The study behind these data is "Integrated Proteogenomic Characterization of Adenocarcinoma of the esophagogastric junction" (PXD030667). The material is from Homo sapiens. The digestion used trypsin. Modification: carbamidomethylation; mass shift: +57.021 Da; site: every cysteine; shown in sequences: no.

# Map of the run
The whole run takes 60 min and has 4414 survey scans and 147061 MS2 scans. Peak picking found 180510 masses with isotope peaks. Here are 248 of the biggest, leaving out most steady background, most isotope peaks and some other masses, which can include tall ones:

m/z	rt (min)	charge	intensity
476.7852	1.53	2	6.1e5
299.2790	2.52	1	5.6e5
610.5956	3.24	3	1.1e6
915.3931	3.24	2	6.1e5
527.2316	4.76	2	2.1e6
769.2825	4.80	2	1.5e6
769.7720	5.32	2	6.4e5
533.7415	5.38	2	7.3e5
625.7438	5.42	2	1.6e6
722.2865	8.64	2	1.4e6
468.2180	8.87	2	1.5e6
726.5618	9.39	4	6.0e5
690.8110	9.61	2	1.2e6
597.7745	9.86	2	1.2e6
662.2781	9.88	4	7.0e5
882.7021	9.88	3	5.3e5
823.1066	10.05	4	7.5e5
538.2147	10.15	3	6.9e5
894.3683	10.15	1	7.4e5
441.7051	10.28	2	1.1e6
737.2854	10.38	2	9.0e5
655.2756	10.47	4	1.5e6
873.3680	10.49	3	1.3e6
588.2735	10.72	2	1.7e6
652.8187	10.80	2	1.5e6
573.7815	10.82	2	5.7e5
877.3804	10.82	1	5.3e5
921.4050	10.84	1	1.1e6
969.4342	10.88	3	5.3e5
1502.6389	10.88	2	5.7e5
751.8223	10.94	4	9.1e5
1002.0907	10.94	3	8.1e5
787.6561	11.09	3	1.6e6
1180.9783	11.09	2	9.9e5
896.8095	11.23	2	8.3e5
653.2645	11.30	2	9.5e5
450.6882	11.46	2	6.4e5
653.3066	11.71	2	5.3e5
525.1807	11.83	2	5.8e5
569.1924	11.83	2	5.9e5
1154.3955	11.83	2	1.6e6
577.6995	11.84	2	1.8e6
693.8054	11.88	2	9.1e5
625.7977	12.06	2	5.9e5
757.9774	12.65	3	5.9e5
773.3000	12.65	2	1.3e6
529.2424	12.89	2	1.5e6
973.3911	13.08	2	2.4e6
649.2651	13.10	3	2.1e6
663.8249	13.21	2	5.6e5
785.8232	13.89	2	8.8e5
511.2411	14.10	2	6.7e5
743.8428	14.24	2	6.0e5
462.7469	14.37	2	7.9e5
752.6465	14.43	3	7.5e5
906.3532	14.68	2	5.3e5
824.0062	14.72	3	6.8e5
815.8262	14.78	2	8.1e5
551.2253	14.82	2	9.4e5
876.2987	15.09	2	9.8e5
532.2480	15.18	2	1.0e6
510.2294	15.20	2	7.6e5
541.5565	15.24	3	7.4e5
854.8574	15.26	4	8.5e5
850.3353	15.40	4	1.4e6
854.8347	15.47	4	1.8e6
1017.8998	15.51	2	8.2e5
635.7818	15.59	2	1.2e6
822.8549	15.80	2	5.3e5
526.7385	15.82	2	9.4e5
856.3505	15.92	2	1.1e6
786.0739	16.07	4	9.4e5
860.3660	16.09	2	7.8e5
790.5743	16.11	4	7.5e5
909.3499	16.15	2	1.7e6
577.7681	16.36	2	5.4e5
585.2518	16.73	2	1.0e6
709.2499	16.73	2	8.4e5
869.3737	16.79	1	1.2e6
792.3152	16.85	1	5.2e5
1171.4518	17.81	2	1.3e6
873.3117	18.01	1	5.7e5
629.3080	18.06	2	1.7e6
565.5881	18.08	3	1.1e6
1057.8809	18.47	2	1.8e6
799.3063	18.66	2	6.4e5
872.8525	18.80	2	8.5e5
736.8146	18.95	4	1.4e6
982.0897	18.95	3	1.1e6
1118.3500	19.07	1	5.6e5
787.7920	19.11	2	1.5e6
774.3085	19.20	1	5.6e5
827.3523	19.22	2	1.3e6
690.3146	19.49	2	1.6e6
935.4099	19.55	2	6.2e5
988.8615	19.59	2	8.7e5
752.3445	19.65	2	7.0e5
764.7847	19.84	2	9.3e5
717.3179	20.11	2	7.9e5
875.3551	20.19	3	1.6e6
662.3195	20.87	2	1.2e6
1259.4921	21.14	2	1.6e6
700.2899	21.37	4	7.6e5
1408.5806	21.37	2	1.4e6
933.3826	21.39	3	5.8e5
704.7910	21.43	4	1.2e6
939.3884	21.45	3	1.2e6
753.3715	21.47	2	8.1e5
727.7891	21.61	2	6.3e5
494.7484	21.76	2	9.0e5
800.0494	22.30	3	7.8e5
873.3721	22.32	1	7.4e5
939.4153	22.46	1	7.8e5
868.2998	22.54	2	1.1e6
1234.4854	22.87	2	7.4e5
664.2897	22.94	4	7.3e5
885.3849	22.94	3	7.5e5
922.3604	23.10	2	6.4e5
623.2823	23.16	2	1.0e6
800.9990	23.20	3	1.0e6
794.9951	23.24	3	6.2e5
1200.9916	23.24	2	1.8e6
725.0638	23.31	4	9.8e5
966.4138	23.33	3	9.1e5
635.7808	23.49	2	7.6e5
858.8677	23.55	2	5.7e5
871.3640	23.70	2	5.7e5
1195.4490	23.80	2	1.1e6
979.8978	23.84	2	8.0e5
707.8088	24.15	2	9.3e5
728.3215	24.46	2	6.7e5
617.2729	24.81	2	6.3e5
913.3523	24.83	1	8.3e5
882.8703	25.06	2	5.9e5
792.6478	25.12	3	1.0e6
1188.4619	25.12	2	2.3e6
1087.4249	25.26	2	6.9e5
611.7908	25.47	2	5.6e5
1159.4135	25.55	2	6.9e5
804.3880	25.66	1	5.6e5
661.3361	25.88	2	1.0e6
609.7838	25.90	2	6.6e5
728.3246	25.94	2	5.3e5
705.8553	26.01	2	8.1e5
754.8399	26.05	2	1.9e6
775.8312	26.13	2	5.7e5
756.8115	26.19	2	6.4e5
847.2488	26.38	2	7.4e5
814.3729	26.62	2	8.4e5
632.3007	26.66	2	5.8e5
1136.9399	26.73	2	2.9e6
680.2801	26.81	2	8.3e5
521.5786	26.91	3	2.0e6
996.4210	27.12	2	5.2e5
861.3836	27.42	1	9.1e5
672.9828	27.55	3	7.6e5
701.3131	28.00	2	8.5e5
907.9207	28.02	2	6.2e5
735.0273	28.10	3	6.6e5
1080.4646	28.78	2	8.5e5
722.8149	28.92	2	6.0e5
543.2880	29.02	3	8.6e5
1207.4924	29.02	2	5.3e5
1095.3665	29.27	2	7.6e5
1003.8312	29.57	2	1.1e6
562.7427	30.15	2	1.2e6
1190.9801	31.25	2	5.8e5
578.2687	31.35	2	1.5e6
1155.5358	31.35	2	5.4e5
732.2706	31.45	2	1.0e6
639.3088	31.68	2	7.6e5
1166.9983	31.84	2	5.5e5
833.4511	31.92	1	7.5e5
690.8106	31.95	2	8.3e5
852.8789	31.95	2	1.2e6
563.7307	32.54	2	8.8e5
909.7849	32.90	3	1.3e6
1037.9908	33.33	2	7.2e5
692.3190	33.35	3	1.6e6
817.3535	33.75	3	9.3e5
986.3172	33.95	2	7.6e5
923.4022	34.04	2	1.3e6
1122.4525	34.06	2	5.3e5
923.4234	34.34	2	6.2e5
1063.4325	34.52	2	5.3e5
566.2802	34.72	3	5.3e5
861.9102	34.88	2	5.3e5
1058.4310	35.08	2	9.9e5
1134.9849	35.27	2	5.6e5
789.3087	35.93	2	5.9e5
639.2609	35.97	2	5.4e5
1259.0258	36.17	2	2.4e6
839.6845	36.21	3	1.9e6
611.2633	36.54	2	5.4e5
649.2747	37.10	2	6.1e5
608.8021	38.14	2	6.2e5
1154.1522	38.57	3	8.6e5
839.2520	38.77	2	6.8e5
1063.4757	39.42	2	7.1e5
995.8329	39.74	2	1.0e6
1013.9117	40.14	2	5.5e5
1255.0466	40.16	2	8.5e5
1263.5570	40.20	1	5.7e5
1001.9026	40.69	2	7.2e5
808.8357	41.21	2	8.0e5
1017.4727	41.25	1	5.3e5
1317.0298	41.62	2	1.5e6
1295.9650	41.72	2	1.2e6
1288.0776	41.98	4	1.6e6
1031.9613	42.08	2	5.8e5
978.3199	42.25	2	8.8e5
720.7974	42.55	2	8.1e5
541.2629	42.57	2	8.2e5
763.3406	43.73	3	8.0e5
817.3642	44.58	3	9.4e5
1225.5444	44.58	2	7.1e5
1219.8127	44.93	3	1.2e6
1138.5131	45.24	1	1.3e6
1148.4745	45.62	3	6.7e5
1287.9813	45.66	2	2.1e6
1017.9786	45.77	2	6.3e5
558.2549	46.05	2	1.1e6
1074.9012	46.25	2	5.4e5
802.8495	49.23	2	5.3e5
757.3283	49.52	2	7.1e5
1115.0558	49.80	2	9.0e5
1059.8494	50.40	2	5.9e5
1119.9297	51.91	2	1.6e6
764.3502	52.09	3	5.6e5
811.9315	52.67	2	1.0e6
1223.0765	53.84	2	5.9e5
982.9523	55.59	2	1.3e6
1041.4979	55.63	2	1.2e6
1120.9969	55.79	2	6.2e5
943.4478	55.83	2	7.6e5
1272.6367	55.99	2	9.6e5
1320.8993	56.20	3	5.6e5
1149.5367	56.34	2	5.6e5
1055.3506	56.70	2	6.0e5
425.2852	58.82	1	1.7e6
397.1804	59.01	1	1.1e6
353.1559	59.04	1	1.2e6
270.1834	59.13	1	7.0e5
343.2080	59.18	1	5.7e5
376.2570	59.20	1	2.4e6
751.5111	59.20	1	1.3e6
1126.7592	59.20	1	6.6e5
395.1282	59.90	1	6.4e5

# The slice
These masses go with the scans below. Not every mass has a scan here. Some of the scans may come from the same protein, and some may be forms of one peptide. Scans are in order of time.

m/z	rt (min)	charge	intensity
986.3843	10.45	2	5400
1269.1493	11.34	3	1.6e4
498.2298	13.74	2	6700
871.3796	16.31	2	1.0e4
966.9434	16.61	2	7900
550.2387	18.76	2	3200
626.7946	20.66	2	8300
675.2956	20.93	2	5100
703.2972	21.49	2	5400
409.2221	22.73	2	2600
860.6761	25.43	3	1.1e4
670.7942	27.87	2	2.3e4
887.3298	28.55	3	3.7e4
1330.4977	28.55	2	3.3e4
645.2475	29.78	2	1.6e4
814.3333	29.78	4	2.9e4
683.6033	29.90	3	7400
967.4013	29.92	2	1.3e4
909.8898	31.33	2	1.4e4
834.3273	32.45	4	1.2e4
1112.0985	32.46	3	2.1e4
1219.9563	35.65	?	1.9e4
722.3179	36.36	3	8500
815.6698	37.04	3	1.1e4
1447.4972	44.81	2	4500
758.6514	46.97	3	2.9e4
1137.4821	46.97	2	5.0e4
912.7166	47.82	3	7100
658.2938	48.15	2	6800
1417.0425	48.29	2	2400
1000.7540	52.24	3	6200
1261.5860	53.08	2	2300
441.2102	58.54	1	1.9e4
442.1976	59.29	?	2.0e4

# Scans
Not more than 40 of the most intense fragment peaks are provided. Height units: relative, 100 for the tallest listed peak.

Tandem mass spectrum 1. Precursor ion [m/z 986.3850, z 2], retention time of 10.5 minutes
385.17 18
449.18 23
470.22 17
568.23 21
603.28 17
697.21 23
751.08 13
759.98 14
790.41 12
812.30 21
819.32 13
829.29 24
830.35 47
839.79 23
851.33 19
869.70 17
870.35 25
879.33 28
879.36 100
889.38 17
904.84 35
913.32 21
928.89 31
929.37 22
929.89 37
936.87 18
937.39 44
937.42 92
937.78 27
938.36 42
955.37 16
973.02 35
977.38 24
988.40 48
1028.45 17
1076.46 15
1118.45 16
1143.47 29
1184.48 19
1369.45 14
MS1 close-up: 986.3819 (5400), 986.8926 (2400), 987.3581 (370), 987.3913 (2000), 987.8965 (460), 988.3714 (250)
Explained peaks: y7 (829.29), y15^2 (879.36), y16^2 (936.87), b9 (1028.45), b10 (1143.47), y6-H3PO4 (603.28), y10-H3PO4 (1076.46), y15-H3PO4^2 (830.35), y15-H2O^2 (870.35), b16-NH3^2 (904.84), precursor-H3PO4^2 (937.42), precursor-H2O^2 (977.38), int. DPEK (470.22)
Likeliest peptide: VDPEKDNETDQGSNS[+79.9663]EK (50%); else VDPEKDNETDQGS[+79.9663]NSEK (40%)
From: AT-rich interactive domain-containing protein 5B (ARID5B, Q14865)

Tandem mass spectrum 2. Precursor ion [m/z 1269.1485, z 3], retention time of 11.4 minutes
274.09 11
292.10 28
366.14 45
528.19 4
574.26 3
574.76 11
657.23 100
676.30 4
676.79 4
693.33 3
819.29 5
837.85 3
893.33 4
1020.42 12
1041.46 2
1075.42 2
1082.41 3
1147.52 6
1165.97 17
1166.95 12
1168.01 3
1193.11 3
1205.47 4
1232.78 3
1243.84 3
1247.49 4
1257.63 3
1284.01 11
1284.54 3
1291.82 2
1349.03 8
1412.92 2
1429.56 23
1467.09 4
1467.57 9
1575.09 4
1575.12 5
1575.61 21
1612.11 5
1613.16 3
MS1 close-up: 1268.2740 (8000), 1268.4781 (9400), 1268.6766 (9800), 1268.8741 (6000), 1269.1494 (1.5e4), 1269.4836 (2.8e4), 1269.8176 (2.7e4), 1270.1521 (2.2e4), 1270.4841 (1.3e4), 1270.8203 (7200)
Explained peaks: none made
Likeliest peptide: unidentified

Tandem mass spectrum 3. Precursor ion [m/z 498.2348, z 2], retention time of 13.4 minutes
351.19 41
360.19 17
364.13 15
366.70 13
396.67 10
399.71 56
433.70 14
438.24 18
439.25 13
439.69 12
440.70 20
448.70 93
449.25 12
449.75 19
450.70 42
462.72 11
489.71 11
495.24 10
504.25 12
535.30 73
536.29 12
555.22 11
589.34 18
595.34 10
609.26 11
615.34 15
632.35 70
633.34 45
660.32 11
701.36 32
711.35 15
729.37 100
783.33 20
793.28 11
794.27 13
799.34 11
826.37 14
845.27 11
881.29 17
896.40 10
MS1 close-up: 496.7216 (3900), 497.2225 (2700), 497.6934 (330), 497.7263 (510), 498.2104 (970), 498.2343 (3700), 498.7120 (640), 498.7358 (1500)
Explained peaks: y4 (438.24), y5 (535.30), y6 (632.35), y7 (799.34), y8 (896.40), y8^2 (448.70), b3 (364.13), y7-H3PO4 (701.36), y7-H3PO4^2 (351.19), y8-H3PO4^2 (399.71), y8-H2O^2 (439.69), precursor-H3PO4^2 (449.25)
Likeliest peptide: VPS[+79.9663]PPPGHK (99%)
From: DNA topoisomerase 1 (TOP1, P11387)

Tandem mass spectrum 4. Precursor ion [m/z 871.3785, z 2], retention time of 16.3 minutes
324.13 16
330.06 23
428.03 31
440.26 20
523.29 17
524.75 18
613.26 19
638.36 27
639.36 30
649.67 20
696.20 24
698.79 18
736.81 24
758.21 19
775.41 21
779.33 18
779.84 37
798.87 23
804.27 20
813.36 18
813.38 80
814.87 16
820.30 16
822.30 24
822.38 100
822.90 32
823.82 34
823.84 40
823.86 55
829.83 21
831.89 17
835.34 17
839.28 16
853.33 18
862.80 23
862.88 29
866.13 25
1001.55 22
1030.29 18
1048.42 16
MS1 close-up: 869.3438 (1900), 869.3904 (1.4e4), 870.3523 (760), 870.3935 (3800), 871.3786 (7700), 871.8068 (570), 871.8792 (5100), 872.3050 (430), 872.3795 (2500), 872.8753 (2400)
Explained peaks: y4 (440.26), y6 (638.36), y7 (775.41), y14^2 (779.33), b8 (839.28), y5-H2O (523.29), precursor-H3PO4^2 (822.38), precursor-NH3^2 (862.88)
Likeliest peptide: SPSSESS[+79.9663]PQHPTPPAR (25%); else S[+79.9663]PSSESSPQHPTPPAR (15%); else SPSSES[+79.9663]SPQHPTPPAR (15%); else other (45%)
From: Dual specificity mitogen-activated protein kinase kinase 7 (MAP2K7, O14733), if the peptide is right

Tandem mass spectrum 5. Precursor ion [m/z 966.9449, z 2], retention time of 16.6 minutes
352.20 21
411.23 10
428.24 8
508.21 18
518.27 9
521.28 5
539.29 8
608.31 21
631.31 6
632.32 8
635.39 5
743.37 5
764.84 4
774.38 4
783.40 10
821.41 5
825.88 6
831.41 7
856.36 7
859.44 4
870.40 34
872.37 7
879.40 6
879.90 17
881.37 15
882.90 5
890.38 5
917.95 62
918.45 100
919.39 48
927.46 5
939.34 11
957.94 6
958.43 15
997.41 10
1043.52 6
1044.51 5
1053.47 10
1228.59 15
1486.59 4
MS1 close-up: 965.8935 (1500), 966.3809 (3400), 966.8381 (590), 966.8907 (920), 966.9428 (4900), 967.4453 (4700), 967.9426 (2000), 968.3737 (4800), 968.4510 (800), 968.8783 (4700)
Explained peaks: y6 (631.31), y8 (859.44), y10 (1043.52), y15^2 (825.88), y16^2 (882.90), b4 (411.23), b5 (539.29), b8 (890.38), b17^2 (879.90), b5-H2O (521.28), b6-H3PO4 (608.31), b8-H2O (872.37), precursor-H3PO4^2 (917.95), precursor-H2O^2 (957.94), precursor-NH3^2 (958.43), precursor-H3PO4^2 isotope (918.45)
Likeliest peptide: PANKQS[+79.9663]PSPSEVSQSPGR (80%); else PANKQSPS[+79.9663]PSEVSQSPGR (20%)
From: Peregrin (BRPF1, P55201)

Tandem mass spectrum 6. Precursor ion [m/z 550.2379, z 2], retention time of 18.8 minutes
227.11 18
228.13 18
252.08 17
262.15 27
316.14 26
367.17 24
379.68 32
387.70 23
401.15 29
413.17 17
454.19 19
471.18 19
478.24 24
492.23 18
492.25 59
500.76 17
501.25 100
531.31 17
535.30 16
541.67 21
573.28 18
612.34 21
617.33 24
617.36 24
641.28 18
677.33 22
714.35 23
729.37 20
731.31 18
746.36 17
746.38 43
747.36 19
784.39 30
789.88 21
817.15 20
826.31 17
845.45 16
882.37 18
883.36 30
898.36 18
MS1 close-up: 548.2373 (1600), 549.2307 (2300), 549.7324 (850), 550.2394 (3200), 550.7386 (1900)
Explained peaks: y5 (617.33), y6 (746.38), y7 (845.45), y6-NH3 (729.37), precursor-H3PO4^2 (501.25)
Likeliest peptide: S[+79.9663]SVESLQNR (60%); else SS[+79.9663]VESLQNR (30%)
From: TNF receptor-associated factor 3 (TRAF3, Q13114)

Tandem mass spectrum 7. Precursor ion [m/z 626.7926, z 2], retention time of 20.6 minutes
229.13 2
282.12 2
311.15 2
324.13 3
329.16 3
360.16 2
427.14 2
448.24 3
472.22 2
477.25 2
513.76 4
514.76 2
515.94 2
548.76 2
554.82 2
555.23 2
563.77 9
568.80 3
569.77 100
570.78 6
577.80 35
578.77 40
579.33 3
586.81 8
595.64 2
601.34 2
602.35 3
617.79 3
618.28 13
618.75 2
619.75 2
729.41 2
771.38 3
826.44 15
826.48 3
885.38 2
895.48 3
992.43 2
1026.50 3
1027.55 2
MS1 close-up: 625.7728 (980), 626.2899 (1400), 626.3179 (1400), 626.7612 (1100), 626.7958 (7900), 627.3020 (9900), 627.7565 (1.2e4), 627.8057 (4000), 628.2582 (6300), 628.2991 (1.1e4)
Explained peaks: y6 (601.34), y7 (729.41), y8 (826.44), b3 (427.14), y2-NH3 (229.13), y9-H3PO4 (895.48), y9-H3PO4^2 (448.24), y10-H3PO4 (1026.50), y10-H3PO4^2 (513.76), b3-H3PO4 (329.16), precursor-H3PO4^2 (577.80), precursor-H2O^2 (617.79), precursor-NH3^2 (618.28)
Likeliest peptide: KMS[+79.9663]PQNIGAAR (99%)
From: AT-rich interactive domain-containing protein 5B (ARID5B, Q14865)

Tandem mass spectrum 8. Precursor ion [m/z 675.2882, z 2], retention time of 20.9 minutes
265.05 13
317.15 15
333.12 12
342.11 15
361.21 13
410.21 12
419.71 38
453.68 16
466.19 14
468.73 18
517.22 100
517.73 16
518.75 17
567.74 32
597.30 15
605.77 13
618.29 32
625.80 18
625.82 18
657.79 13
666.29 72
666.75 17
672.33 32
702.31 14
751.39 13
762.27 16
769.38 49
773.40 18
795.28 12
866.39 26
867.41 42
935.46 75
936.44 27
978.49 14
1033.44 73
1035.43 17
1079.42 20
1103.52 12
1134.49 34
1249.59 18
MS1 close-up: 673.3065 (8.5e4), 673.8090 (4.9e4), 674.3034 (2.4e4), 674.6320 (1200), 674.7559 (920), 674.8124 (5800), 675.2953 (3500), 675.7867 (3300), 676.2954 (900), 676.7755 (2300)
Explained peaks: y6 (672.33), y7 (769.38), y9 (1033.44), y9^2 (517.22), y10 (1134.49), y10^2 (567.74), b3 (317.15), y8-H3PO4^2 (419.71), y9-H3PO4 (935.46), y10-H3PO4^2 (518.75), precursor-H2O^2 (666.29)
Likeliest peptide: SQTPS[+79.9663]PPTDSPR (90%)
From: Phosphoinositide 3-kinase regulatory subunit 5 (PIK3R5, Q8WYR1)

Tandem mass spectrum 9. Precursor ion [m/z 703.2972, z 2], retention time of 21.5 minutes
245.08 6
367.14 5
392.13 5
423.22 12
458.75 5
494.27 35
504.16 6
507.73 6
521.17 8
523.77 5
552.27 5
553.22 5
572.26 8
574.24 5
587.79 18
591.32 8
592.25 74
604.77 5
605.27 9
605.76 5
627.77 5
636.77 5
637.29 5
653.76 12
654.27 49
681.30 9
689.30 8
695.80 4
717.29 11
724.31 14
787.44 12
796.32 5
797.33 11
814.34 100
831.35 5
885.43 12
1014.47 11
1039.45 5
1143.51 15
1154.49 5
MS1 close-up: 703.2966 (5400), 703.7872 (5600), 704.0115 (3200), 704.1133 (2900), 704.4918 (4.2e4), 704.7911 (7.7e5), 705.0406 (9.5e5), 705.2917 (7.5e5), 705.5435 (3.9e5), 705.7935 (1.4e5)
Explained peaks: y3 (392.13), y4 (521.17), y6 (717.29), y7 (814.34), y9 (1039.45), b3 (367.14), b5 (592.25), b6 (689.30), b8 (885.43), b9 (1014.47), b9^2 (507.73), b10 (1143.51), b10^2 (572.26), b11^2 (636.77), y2-H2O (245.08), y7-H2O (796.32), b5-H3PO4 (494.27), b5-H2O (574.24), b6-H3PO4 (591.32), b8-H3PO4 (787.44), b9-H3PO4^2 (458.75), b11-H3PO4^2 (587.79), b11-H2O^2 (627.77), int. PPVE (423.22), int. PPVEEE (681.30)
Likeliest peptide: AKS[+79.9663]PQPPVEEED (99%)
From: Heterogeneous nuclear ribonucleoprotein U (HNRNPU, Q00839)

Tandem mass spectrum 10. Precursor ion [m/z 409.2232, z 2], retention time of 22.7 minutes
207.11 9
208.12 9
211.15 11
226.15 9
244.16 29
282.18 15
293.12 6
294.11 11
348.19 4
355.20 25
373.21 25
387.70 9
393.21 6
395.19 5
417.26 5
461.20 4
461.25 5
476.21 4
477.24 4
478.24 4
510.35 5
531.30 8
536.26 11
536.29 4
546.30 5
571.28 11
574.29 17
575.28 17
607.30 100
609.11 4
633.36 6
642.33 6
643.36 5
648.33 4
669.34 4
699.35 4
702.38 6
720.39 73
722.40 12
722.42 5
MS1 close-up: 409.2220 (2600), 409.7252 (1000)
Explained peaks: y2 (244.16), y3 (373.21), y4 (536.26), y5 (607.30), y6 (720.39), b2 (211.15), b3 (282.18), b5 (574.29), y2-H2O (226.15), y3-H2O (355.20), y6-H2O (702.38), int. LAY (348.19), int. AYEP (461.20)
Likeliest peptide: PLAYEPK (99%)
From: Sodium/hydrogen exchanger 1 (SLC9A1, P19634)

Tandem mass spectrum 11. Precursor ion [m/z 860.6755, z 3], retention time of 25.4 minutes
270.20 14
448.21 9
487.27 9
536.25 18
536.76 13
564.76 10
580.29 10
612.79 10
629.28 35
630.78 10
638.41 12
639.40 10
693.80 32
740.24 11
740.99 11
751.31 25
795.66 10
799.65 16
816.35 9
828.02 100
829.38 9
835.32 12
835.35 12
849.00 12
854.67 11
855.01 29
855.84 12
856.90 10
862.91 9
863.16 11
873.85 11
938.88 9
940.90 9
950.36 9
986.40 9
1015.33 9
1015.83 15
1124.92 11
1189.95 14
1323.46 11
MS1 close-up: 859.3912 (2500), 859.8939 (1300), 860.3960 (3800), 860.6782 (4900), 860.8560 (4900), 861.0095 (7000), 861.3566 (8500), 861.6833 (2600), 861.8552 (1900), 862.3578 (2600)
Explained peaks: y4 (448.21), y7 (835.32), y8 (950.36), y11 (1323.46), y17^2 (1015.33), b2 (270.20), b6 (638.41), b9^2 (536.25), b10^2 (564.76), b11^2 (629.28), b12^2 (693.80), b13^2 (751.31), b9-H3PO4^2 (487.27), b11-H3PO4^2 (580.29), precursor-H3PO4^3 (828.02), precursor-H2O^3 (854.67), precursor-NH3^3 (855.01), y17^2 isotope (1015.83)
Likeliest peptide: RLPALSHS[+79.9663]EGEEDEDEEEDEGK (50%); else RLPALS[+79.9663]HSEGEEDEDEEEDEGK (45%)
From: Peregrin (BRPF1, P55201)

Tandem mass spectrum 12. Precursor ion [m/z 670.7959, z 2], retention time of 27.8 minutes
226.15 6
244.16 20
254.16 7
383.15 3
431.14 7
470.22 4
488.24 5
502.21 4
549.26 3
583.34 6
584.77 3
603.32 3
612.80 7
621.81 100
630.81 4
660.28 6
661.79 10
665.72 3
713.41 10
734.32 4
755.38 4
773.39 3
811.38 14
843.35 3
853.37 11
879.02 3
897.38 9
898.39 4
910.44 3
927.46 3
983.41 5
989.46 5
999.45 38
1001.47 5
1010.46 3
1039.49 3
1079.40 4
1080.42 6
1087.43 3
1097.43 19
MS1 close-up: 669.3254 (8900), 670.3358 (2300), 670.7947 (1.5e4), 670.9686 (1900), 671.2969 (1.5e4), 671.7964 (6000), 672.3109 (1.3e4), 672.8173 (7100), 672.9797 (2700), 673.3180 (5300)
Explained peaks: y2 (244.16), y4 (488.24), y6 (660.28), y9 (1087.43), b2 (254.16), b7 (853.37), b9 (1097.43), y4-H2O (470.22), y9-H3PO4 (989.46), b5-H3PO4 (583.34), b7-H3PO4 (755.38), b9-H3PO4 (999.45), b9-H2O (1079.40), b9-NH3 (1080.42), precursor-H3PO4^2 (621.81), precursor-H2O^2 (661.79)
Likeliest peptide: RPFLS[+79.9663]GDEDPK (90%)
From: Phosphoinositide 3-kinase regulatory subunit 5 (PIK3R5, Q8WYR1)

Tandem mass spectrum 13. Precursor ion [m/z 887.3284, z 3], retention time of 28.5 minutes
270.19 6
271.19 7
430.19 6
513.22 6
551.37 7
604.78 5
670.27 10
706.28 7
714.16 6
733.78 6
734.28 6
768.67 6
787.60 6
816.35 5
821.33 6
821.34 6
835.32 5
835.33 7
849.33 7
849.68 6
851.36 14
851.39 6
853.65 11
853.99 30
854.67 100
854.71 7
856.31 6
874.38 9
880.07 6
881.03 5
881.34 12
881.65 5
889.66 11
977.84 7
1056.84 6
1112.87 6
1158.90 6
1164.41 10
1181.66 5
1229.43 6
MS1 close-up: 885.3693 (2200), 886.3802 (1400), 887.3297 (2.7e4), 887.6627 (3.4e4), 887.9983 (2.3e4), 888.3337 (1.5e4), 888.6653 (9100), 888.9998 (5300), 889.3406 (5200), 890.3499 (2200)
Explained peaks: y6 (706.28), y7 (835.33), b2 (270.19), b5 (551.37), b12^2 (733.78), b16^2 (977.84), b19^2 (1164.41), y4-H2O (430.19), precursor-H3PO4^3 (854.67), precursor-H2O^3 (881.34), precursor-NH3^3 (881.65), b12^2 isotope (734.28)
Likeliest peptide: RLPALS[+79.9663]HS[+79.9663]EGEEDEDEEEDEGK (90%)
From: Peregrin (BRPF1, P55201)

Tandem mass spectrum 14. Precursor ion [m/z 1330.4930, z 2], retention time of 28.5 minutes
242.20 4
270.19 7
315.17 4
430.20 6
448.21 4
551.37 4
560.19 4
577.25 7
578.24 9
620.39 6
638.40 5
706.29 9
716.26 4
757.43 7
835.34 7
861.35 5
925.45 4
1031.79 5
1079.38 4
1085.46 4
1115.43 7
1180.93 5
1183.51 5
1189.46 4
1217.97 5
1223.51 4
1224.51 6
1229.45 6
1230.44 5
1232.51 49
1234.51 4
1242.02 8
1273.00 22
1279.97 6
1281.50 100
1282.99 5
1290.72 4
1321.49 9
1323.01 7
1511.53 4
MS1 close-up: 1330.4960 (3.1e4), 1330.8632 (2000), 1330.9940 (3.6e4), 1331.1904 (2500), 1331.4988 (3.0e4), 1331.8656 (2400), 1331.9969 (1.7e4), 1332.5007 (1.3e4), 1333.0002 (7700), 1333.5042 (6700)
Same neutral mass as scan 13, at another charge and at about the same time. Shared peaks include scan 13's b2, b5, y6 and y7.
Explained peaks: y4 (448.21), y5 (577.25), y6 (706.29), y7 (835.34), y9 (1079.38), b2 (270.19), b5 (551.37), y3-H2O (315.17), y4-H2O (430.20), b6-H3PO4 (620.39), b19-H3PO4^2 (1115.43), a2 (242.20), precursor-H3PO4^2 (1281.50), precursor-H2O^2 (1321.49)
Likeliest peptide: RLPALS[+79.9663]HS[+79.9663]EGEEDEDEEEDEGK (90%)
From: Peregrin (BRPF1, P55201)

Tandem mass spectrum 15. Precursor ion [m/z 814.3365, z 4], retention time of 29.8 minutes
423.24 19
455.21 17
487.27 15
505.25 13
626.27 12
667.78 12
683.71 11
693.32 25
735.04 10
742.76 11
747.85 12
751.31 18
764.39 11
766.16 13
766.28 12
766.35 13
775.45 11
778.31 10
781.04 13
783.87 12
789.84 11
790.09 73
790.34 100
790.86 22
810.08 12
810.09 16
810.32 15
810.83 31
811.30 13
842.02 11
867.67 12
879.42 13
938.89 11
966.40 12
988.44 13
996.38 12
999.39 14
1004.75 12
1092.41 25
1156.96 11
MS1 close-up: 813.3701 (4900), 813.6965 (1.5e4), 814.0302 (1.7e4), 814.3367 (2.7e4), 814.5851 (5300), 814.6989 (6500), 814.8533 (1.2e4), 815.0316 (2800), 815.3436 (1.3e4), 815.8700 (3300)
Explained peaks: y6 (693.32), y11^2 (626.27), y17^2 (999.39), y19^2 (1092.41), y20^2 (1156.96), b7 (775.45), b13^2 (751.31), b9-H3PO4^2 (487.27), precursor-H3PO4^4 (789.84), precursor-NH3^4 (810.08), precursor-NH3^4 isotope (810.32)
Likeliest peptide: RLPALSHS[+79.9663]EGEEDEDEEEDEGKGWSSEK (75%); else RLPALS[+79.9663]HSEGEEDEDEEEDEGKGWSSEK (15%)
From: Peregrin (BRPF1, P55201)

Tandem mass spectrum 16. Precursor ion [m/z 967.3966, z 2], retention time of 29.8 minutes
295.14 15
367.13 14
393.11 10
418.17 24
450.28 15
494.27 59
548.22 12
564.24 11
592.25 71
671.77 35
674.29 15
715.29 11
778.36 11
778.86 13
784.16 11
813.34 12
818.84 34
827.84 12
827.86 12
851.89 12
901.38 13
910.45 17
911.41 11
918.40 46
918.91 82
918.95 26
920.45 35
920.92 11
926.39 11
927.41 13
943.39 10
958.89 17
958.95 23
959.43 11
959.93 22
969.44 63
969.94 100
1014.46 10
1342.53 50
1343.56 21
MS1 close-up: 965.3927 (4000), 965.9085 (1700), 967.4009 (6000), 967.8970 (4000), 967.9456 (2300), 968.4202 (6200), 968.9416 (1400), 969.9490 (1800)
Relative to scan 9, the neutral mass is about 528.20 Da heavier. Recurring here: scan 9's b3, b5 and b9. Shifted by that mass: scan 9's y7 to 1342.53 (y11 here).
Explained peaks: y3 (418.17), y11 (1342.53), y11^2 (671.77), b3 (367.13), b5 (592.25), b9 (1014.46), b5-H3PO4 (494.27), b14-H3PO4^2 (778.36), b14-NH3^2 (818.84), b15-H3PO4^2 (851.89), precursor-H3PO4^2 (918.40), precursor-NH3^2 (958.89), int. S[+79.9663]PQ (393.11), precursor-H3PO4^2 isotope (918.91)
Likeliest peptide: AKS[+79.9663]PQPPVEEEDEHFD (90%)
From: Heterogeneous nuclear ribonucleoprotein U (HNRNPU, Q00839)

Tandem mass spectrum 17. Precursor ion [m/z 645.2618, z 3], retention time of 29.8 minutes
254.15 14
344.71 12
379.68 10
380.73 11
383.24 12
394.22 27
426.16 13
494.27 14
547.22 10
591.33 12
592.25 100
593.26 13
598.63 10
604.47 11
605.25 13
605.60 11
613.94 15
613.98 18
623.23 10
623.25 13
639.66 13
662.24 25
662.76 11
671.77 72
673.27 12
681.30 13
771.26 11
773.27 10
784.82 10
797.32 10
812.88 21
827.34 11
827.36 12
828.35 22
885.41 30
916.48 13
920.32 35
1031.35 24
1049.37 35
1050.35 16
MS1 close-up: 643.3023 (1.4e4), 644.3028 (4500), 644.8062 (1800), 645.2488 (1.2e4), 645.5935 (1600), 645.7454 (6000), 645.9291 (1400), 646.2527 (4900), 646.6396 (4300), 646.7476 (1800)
Compared with scan 9, the neutral mass is about 528.18 Da heavier. Recurring here: scan 9's b5 and b8. Moved by the same mass: that scan's y3 to 920.32 (y7 here), y4 to 1049.37 (y8 here).
Explained peaks: y4 (547.22), y5 (662.24), y7 (920.32), y8 (1049.37), y10^2 (623.25), y11^2 (671.77), b5 (592.25), b8 (885.41), b14^2 (827.34), y6-H2O (773.27), y8-H2O (1031.35), y11-H2O^2 (662.76), b5-H3PO4 (494.27), b6-H3PO4 (591.33), b8-H3PO4^2 (394.22), b9-H3PO4 (916.48), int. PPVEEE (681.30)
Likeliest peptide: AKS[+79.9663]PQPPVEEEDEHFD (90%)
From: Heterogeneous nuclear ribonucleoprotein U (HNRNPU, Q00839)

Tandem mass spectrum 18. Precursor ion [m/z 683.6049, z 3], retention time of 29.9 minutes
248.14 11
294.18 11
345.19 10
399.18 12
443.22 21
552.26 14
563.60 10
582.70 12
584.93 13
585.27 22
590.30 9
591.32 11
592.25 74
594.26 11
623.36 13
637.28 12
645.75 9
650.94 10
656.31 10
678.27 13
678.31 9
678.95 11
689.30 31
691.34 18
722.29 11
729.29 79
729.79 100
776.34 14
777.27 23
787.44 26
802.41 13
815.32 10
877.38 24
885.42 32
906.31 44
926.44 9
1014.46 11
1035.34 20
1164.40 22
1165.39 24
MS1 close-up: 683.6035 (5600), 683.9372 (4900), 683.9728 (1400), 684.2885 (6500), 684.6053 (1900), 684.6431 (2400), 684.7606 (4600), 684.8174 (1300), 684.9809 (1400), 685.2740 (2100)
Relative to scan 16, this peptide measures about 115.01 Da heavier. The two peak together, so the shorter may have broken off the longer in the ion source. Recurring here: scan 16's b5 and b9. Moved by the same mass, divided by the ion's charge: scan 16's y11^2 to 729.29 (y12^2 here).
Explained peaks: y6 (777.27), y7 (906.31), y8 (1035.34), y9 (1164.40), y9^2 (582.70), y12^2 (729.29), b5 (592.25), b6 (689.30), b8 (885.42), b8^2 (443.22), b9 (1014.46), b6-H3PO4 (591.32), b8-H3PO4 (787.44), precursor-H3PO4^3 (650.94), int. PPV (294.18), int. PPVEE (552.26), y12^2 isotope (729.79)
Likeliest peptide: AKS[+79.9663]PQPPVEEEDEHFDD (90%)
From: Heterogeneous nuclear ribonucleoprotein U (HNRNPU, Q00839)

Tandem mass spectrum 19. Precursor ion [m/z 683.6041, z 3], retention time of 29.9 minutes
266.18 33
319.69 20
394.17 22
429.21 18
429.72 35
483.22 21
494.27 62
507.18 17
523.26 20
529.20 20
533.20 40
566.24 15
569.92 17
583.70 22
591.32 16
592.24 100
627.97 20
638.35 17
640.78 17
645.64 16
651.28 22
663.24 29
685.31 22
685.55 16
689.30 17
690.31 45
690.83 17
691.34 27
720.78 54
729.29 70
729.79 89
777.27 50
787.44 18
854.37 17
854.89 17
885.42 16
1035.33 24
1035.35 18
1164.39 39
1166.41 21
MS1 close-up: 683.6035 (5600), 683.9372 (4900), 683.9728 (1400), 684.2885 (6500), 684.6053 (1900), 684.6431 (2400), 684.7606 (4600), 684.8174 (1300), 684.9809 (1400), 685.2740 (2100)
Same precursor as scan 18 and at about the same time. Shared peaks include scan 18's b5, b6, b8, y6, y8, y9 and y12^2.
Explained peaks: y4 (533.20), y6 (777.27), y8 (1035.35), y9 (1164.39), y12^2 (729.29), b5 (592.24), b6 (689.30), b8 (885.42), b5-H3PO4 (494.27), b6-H3PO4 (591.32), b8-H3PO4 (787.44), b10-H3PO4^2 (523.26), int. DEHF (529.20), y12^2 isotope (729.79)
Likeliest peptide: AKS[+79.9663]PQPPVEEEDEHFDD (90%)
From: Heterogeneous nuclear ribonucleoprotein U (HNRNPU, Q00839)

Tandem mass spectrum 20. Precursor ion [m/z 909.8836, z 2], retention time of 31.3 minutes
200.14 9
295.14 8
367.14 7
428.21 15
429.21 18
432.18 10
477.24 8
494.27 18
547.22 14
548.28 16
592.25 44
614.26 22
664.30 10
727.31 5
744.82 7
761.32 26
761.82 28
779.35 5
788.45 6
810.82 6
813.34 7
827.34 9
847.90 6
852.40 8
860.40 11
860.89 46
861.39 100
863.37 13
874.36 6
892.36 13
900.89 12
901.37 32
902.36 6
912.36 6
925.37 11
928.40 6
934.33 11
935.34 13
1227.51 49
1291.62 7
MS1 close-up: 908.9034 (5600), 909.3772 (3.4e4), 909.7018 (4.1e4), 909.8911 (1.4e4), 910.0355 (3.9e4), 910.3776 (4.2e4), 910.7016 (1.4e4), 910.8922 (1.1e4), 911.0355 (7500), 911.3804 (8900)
Compared with scan 17, this peptide measures about 115.01 Da lighter. Recurring here: that scan's b5 and b14^2. Shifted by that mass, divided by the ion's charge: scan 17's y5 to 547.22 (y4 here), y11^2 to 614.26 (y10^2 here).
Explained peaks: y3 (432.18), y4 (547.22), y7 (934.33), y10 (1227.51), y10^2 (614.26), y14^2 (874.36), b2 (200.14), b3 (367.14), b5 (592.25), b14^2 (827.34), y13-H3PO4^2 (761.32), b5-H3PO4 (494.27), precursor-H3PO4^2 (860.89), precursor-H2O^2 (900.89), precursor-NH3^2 (901.37), y13-H3PO4^2 isotope (761.82), y7 isotope (935.34)
Likeliest peptide: AKS[+79.9663]PQPPVEEEDEHF (99%)
From: Heterogeneous nuclear ribonucleoprotein U (HNRNPU, Q00839)

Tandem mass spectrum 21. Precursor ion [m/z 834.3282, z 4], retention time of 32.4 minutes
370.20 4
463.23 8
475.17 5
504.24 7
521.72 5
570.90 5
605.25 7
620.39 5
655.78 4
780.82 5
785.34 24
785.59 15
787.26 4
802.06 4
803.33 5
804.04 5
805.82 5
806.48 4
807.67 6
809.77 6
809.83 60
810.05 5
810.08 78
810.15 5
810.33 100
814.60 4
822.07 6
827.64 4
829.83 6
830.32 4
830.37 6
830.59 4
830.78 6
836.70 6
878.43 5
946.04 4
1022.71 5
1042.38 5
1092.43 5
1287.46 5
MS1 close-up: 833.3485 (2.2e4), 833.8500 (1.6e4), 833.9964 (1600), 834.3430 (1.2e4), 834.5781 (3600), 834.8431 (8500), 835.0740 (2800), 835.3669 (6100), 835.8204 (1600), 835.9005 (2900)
Explained peaks: y8 (878.43), y9^2 (504.24), y19^2 (1092.43), b17^2 (1042.38), b6-H3PO4 (620.39), precursor-H3PO4^4 (809.83), precursor-H2O^4 (829.83), precursor-H3PO4^4 isotope (810.08), precursor-H3PO4^4 2nd isotope (810.33)
Likeliest peptide: RLPALS[+79.9663]HS[+79.9663]EGEEDEDEEEDEGKGWSSEK (55%); else other (45%)
From: Peregrin (BRPF1, P55201), if the peptide is right

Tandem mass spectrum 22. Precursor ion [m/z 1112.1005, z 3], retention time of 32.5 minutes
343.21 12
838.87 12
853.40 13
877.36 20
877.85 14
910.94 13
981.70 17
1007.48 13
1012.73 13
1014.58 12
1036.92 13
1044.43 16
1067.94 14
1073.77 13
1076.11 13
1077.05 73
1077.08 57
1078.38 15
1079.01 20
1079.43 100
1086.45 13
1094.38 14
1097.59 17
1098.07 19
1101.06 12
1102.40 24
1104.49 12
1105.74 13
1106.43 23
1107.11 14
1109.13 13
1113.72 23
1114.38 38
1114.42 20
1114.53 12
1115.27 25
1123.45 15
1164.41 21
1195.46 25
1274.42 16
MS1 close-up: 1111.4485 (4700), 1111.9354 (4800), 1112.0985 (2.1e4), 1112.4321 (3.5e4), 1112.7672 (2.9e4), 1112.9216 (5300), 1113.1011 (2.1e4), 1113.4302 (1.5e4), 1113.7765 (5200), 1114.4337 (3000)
Explained peaks: y9 (1007.48), y15^2 (877.36), b19^2 (1164.41), y10-H2O (1104.49), precursor-H3PO4^3 (1079.43), precursor-NH3^3 (1106.43)
Likeliest peptide: RLPALS[+79.9663]HS[+79.9663]EGEEDEDEEEDEGKGWSSEK (50%); else other (50%)
From: Peregrin (BRPF1, P55201), if the peptide is right

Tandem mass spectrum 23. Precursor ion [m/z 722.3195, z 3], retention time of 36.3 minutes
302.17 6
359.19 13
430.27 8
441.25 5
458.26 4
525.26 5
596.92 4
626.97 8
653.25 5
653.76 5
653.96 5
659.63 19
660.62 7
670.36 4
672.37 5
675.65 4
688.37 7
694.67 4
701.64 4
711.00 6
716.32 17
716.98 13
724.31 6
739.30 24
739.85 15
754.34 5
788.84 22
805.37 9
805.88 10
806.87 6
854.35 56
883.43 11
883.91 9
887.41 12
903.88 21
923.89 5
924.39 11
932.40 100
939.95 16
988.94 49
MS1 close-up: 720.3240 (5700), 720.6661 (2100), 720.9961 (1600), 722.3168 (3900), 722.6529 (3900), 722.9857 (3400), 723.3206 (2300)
Explained peaks: y8 (887.41), y11^2 (653.25), y13^2 (739.30), y14^2 (788.84), y15^2 (854.35), y16^2 (903.88), y17^2 (932.40), y18^2 (988.94), y18^3 (659.63), b3 (302.17), b4 (359.19), b5 (458.26), b7 (688.37), y14-H3PO4^2 (739.85), y15-H3PO4^2 (805.37), y17-H3PO4^2 (883.43), y17-NH3^2 (923.89), y18-H3PO4^2 (939.95), b7-H2O (670.36), a5 (430.27), precursor-H2O^3 (716.32), y15-H3PO4^2 isotope (805.88), y17-NH3^2 isotope (924.39)
Likeliest peptide: STIGVMVTAS[+79.9663]HNPEEDNGVK (65%); else STIGVMVT[+79.9663]ASHNPEEDNGVK (20%)
From: Phosphoacetylglucosamine mutase (PGM3, O95394)

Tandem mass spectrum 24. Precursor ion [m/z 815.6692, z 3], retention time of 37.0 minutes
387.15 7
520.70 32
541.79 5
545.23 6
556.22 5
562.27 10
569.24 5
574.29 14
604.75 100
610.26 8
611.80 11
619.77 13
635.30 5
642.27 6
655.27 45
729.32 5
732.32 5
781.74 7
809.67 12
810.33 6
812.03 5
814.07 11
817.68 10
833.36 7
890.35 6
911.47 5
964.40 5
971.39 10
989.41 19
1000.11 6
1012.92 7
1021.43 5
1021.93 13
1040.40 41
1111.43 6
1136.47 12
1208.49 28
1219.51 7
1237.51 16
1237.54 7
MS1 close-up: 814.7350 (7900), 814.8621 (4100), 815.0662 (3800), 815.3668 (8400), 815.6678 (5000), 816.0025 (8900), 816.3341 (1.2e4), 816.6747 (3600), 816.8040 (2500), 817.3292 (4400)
Explained peaks: y5 (574.29), y9 (1040.40), y9^2 (520.70), y10 (1111.43), y10^2 (556.22), y11 (1208.49), y11^2 (604.75), y12^2 (655.27), b10 (989.41), b11 (1136.47), b12 (1237.51), b4-H2O (387.15), b7-H2O (642.27), b10-H2O (971.39), b12-H2O (1219.51), precursor-H2O^3 (809.67)
Likeliest peptide: ETSSPGTDDVFTPAPSDS[+79.9663]PSSQR (80%); else ETSSPGTDDVFTPAPS[+79.9663]DSPSSQR (10%)
From: Sodium/hydrogen exchanger 1 (SLC9A1, P19634)

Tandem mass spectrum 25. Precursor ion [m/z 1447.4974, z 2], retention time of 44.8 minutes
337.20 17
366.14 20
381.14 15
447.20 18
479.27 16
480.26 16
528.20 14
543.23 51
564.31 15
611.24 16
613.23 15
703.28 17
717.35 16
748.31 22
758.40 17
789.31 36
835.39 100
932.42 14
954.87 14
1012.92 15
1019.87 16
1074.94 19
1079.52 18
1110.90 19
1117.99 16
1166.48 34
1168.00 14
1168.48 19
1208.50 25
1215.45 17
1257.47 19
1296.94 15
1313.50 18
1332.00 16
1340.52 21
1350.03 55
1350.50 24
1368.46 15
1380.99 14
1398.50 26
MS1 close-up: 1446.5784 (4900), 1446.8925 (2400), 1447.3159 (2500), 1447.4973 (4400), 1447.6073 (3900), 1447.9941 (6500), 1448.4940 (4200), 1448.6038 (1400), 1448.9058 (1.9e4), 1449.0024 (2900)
Explained peaks: none made
Likeliest peptide: unidentified

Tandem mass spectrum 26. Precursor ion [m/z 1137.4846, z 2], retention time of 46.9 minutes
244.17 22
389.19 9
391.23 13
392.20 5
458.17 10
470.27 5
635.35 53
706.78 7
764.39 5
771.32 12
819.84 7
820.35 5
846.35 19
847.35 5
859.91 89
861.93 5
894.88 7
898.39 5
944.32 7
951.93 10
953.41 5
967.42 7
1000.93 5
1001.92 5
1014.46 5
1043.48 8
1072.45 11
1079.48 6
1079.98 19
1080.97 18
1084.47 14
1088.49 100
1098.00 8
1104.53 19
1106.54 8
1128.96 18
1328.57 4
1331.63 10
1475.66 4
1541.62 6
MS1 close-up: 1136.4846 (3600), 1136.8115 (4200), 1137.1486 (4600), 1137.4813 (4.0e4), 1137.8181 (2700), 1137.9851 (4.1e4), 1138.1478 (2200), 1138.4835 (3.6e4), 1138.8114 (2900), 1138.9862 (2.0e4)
Explained peaks: y2 (244.17), y3 (391.23), y5 (635.35), y6 (764.39), y10 (1104.53), y16^2 (859.91), y18^2 (1000.93), y18-H3PO4^2 (951.93), b4-H3PO4 (458.17), b8-H3PO4 (846.35), b10-H3PO4 (1072.45), b15-H3PO4 (1541.62), b15-H3PO4^2 (771.32), b16-H3PO4^2 (819.84), precursor-H3PO4^2 (1088.49), precursor-NH3^2 (1128.96), int. PFF (392.20)
Likeliest peptide: CLS[+79.9663]DPGPHPEPGEGEPFFPK (90%)
From: Sodium/hydrogen exchanger 1 (SLC9A1, P19634)

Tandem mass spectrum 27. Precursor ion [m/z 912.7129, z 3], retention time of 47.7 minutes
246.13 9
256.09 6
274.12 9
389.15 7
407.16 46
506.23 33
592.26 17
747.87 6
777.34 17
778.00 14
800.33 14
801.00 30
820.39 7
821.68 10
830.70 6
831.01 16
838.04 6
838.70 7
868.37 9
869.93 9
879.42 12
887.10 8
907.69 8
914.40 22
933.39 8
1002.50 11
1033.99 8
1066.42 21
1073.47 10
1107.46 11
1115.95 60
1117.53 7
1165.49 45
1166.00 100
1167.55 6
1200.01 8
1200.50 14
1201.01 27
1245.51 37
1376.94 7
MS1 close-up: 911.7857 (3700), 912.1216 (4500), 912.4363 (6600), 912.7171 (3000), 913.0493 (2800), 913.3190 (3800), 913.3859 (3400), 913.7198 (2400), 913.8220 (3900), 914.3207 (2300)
Explained peaks: y3 (407.16), y4 (506.23), b18^2 (1066.42), b19^2 (1115.95), b20^2 (1165.49), b21^2 (1245.51), y3-H2O (389.15), b20^2 isotope (1166.00)
Likeliest peptide: AKS[+79.9663]PQPPVEEEDEHFDDTVVCLD (60%); else other (40%)
From: Heterogeneous nuclear ribonucleoprotein U (HNRNPU, Q00839), if the peptide is right

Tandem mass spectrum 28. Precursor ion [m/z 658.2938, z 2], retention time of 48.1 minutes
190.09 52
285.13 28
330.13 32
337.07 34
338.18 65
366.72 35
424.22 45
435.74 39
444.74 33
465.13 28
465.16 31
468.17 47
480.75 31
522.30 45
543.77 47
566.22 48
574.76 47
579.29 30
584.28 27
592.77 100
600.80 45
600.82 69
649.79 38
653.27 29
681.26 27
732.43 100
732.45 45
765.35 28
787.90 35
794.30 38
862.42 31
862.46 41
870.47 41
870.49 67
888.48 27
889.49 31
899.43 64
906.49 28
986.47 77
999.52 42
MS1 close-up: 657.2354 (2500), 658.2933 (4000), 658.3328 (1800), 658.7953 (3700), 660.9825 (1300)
Explained peaks: y2 (338.18), y4 (522.30), y6 (732.45), y6^2 (366.72), y7 (899.43), y8 (986.47), b3 (330.13), b7 (794.30), y8-H3PO4^2 (444.74), y10-H2O^2 (592.77), precursor-NH3^2 (649.79)
Likeliest peptide: [+42.0106]-ASESS[+79.9663]PLLAYR (95%); else [+42.0106]-ASES[+79.9663]SPLLAYR (5%)
From: Solute carrier family 12 member 9 (SLC12A9, Q9BXP2)

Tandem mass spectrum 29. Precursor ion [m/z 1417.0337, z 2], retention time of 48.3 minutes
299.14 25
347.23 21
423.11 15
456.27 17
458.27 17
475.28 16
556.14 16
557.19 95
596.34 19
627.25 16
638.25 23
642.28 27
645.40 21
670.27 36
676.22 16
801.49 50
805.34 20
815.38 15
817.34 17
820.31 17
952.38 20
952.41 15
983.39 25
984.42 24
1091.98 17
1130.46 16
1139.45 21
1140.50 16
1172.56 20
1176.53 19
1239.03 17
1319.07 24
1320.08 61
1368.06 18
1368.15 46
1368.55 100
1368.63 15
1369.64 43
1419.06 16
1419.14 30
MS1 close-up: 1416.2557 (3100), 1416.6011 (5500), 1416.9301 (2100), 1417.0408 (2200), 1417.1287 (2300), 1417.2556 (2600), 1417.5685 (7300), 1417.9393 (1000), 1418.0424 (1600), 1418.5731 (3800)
Explained peaks: y3 (347.23), y4 (475.28), y6 (645.40), y7 (801.49), b4 (557.19), b5 (670.27), y18-NH3^2 (1130.46), a2 (299.14), a5 (642.28), precursor-H3PO4^2 (1368.06)
Likeliest peptide: YYDDIYFDS[+79.9663]DS[+79.9663]EDEDRAVQVTK (80%); else YYDDIY[+79.9663]FDS[+79.9663]DSEDEDRAVQVTK (5%); else other (15%)
From: E2F-associated phosphoprotein (EAPP, Q56P03)

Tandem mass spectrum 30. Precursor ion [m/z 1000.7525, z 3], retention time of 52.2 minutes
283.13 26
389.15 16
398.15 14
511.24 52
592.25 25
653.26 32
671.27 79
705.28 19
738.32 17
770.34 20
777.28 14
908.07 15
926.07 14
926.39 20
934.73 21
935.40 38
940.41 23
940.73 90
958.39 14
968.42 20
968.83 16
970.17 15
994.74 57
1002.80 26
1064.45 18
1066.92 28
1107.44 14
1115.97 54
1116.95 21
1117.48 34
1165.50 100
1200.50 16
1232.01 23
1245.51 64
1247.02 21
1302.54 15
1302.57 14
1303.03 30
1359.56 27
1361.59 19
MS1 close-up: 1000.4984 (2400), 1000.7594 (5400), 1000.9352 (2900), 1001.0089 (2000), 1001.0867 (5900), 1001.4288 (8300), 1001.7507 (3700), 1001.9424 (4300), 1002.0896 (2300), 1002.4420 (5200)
Explained peaks: y2 (283.13), y3 (398.15), y4 (511.24), y5 (671.27), y6 (770.34), y10 (1200.50), b5 (592.25), b16^2 (958.39), b19^2 (1115.97), b20^2 (1165.50), b21^2 (1245.51), b23^2 (1359.56), y5-H2O (653.26), b19-NH3^2 (1107.44), precursor-H2O^3 (994.74), int. CLD (389.15)
Likeliest peptide: AKS[+79.9663]PQPPVEEEDEHFDDTVVCLDTY (90%)
From: Heterogeneous nuclear ribonucleoprotein U (HNRNPU, Q00839)

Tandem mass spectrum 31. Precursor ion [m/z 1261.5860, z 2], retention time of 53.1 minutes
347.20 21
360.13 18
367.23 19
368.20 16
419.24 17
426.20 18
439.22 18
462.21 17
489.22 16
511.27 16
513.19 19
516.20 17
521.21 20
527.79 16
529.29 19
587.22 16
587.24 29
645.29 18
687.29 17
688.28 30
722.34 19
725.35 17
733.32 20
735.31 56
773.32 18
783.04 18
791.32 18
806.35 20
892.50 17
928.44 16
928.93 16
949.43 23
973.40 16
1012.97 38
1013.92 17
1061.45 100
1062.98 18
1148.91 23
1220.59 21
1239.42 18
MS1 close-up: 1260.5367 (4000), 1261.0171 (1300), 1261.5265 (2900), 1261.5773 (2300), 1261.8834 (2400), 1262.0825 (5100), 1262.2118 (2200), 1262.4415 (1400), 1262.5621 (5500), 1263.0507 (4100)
Explained peaks: none made
Likeliest peptide: unassigned

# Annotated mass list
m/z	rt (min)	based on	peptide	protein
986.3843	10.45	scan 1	VDPEKDNETDQGSNS[+79.9663]EK (site uncertain)	ARID5B
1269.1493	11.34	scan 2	not assigned	-
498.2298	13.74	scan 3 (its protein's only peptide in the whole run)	VPS[+79.9663]PPPGHK	TOP1 (rests on one peptide)
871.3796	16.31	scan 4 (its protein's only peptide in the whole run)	SPSSESS[+79.9663]PQHPTPPAR (only a guess)	MAP2K7, if the peptide is right (rests on one peptide)
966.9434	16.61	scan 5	PANKQS[+79.9663]PSPSEVSQSPGR (site uncertain)	BRPF1
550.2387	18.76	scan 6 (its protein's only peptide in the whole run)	S[+79.9663]SVESLQNR (site uncertain)	TRAF3 (rests on one peptide)
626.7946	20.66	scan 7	KMS[+79.9663]PQNIGAAR	ARID5B
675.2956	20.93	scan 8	SQTPS[+79.9663]PPTDSPR	PIK3R5
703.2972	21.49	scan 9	AKS[+79.9663]PQPPVEEED	HNRNPU
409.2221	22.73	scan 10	PLAYEPK	SLC9A1
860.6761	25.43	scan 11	RLPALSHS[+79.9663]EGEEDEDEEEDEGK (site uncertain)	BRPF1
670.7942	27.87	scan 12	RPFLS[+79.9663]GDEDPK	PIK3R5
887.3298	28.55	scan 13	RLPALS[+79.9663]HS[+79.9663]EGEEDEDEEEDEGK	BRPF1
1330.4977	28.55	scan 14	RLPALS[+79.9663]HS[+79.9663]EGEEDEDEEEDEGK	BRPF1
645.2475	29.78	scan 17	AKS[+79.9663]PQPPVEEEDEHFD	HNRNPU
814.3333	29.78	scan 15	RLPALSHS[+79.9663]EGEEDEDEEEDEGKGWSSEK (site uncertain)	BRPF1
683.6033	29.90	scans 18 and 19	AKS[+79.9663]PQPPVEEEDEHFDD	HNRNPU
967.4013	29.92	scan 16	AKS[+79.9663]PQPPVEEEDEHFD	HNRNPU
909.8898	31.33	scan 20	AKS[+79.9663]PQPPVEEEDEHF	HNRNPU
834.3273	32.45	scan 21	RLPALS[+79.9663]HS[+79.9663]EGEEDEDEEEDEGKGWSSEK (uncertain)	BRPF1, if the peptide is right
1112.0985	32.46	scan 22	RLPALS[+79.9663]HS[+79.9663]EGEEDEDEEEDEGKGWSSEK (uncertain)	BRPF1, if the peptide is right
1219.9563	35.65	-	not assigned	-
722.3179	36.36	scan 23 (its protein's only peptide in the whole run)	STIGVMVTAS[+79.9663]HNPEEDNGVK (site uncertain)	PGM3 (rests on one peptide)
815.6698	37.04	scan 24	ETSSPGTDDVFTPAPSDS[+79.9663]PSSQR (site uncertain)	SLC9A1
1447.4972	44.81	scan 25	not assigned	-
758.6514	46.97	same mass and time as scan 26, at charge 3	CLS[+79.9663]DPGPHPEPGEGEPFFPK	SLC9A1
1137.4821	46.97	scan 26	CLS[+79.9663]DPGPHPEPGEGEPFFPK	SLC9A1
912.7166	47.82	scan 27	AKS[+79.9663]PQPPVEEEDEHFDDTVVCLD (uncertain)	HNRNPU, if the peptide is right
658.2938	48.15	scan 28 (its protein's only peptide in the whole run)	[+42.0106]-ASESS[+79.9663]PLLAYR (site uncertain)	SLC12A9 (rests on one peptide)
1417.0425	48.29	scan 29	YYDDIYFDS[+79.9663]DS[+79.9663]EDEDRAVQVTK (site uncertain)	EAPP
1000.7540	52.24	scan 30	AKS[+79.9663]PQPPVEEEDEHFDDTVVCLDTY	HNRNPU
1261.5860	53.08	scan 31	not assigned	-
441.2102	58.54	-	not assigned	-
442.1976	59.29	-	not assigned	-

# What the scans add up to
- Scans 1 and 7: 2 peptides of AT-rich interactive domain-containing protein 5B (ARID5B, Q14865). These scans cover residues 512-528 and 1000-1010 of its 1188 residues.
- Scans 5, 11, 13, 14 and 15: 3 peptides of Peregrin (BRPF1, P55201). These scans cover residues 70-87 and 455-482 of its 1214 residues. Scans 21 and 22 may belong here too.
- Scans 8 and 12: 2 peptides of Phosphoinositide 3-kinase regulatory subunit 5 (PIK3R5, Q8WYR1). These scans cover residues 503-513 and 577-588 of its 880 residues.
- Scans 9, 16, 17, 18, 19, 20 and 30: 5 peptides of Heterogeneous nuclear ribonucleoprotein U (HNRNPU, Q00839). These scans cover residues 269-293 of its 825 residues. Scan 27 may belong here too.
- Scans 10, 24 and 26: 3 peptides of Sodium/hydrogen exchanger 1 (SLC9A1, P19634). These scans cover residues 705-711, 768-790 and 794-813 of its 815 residues.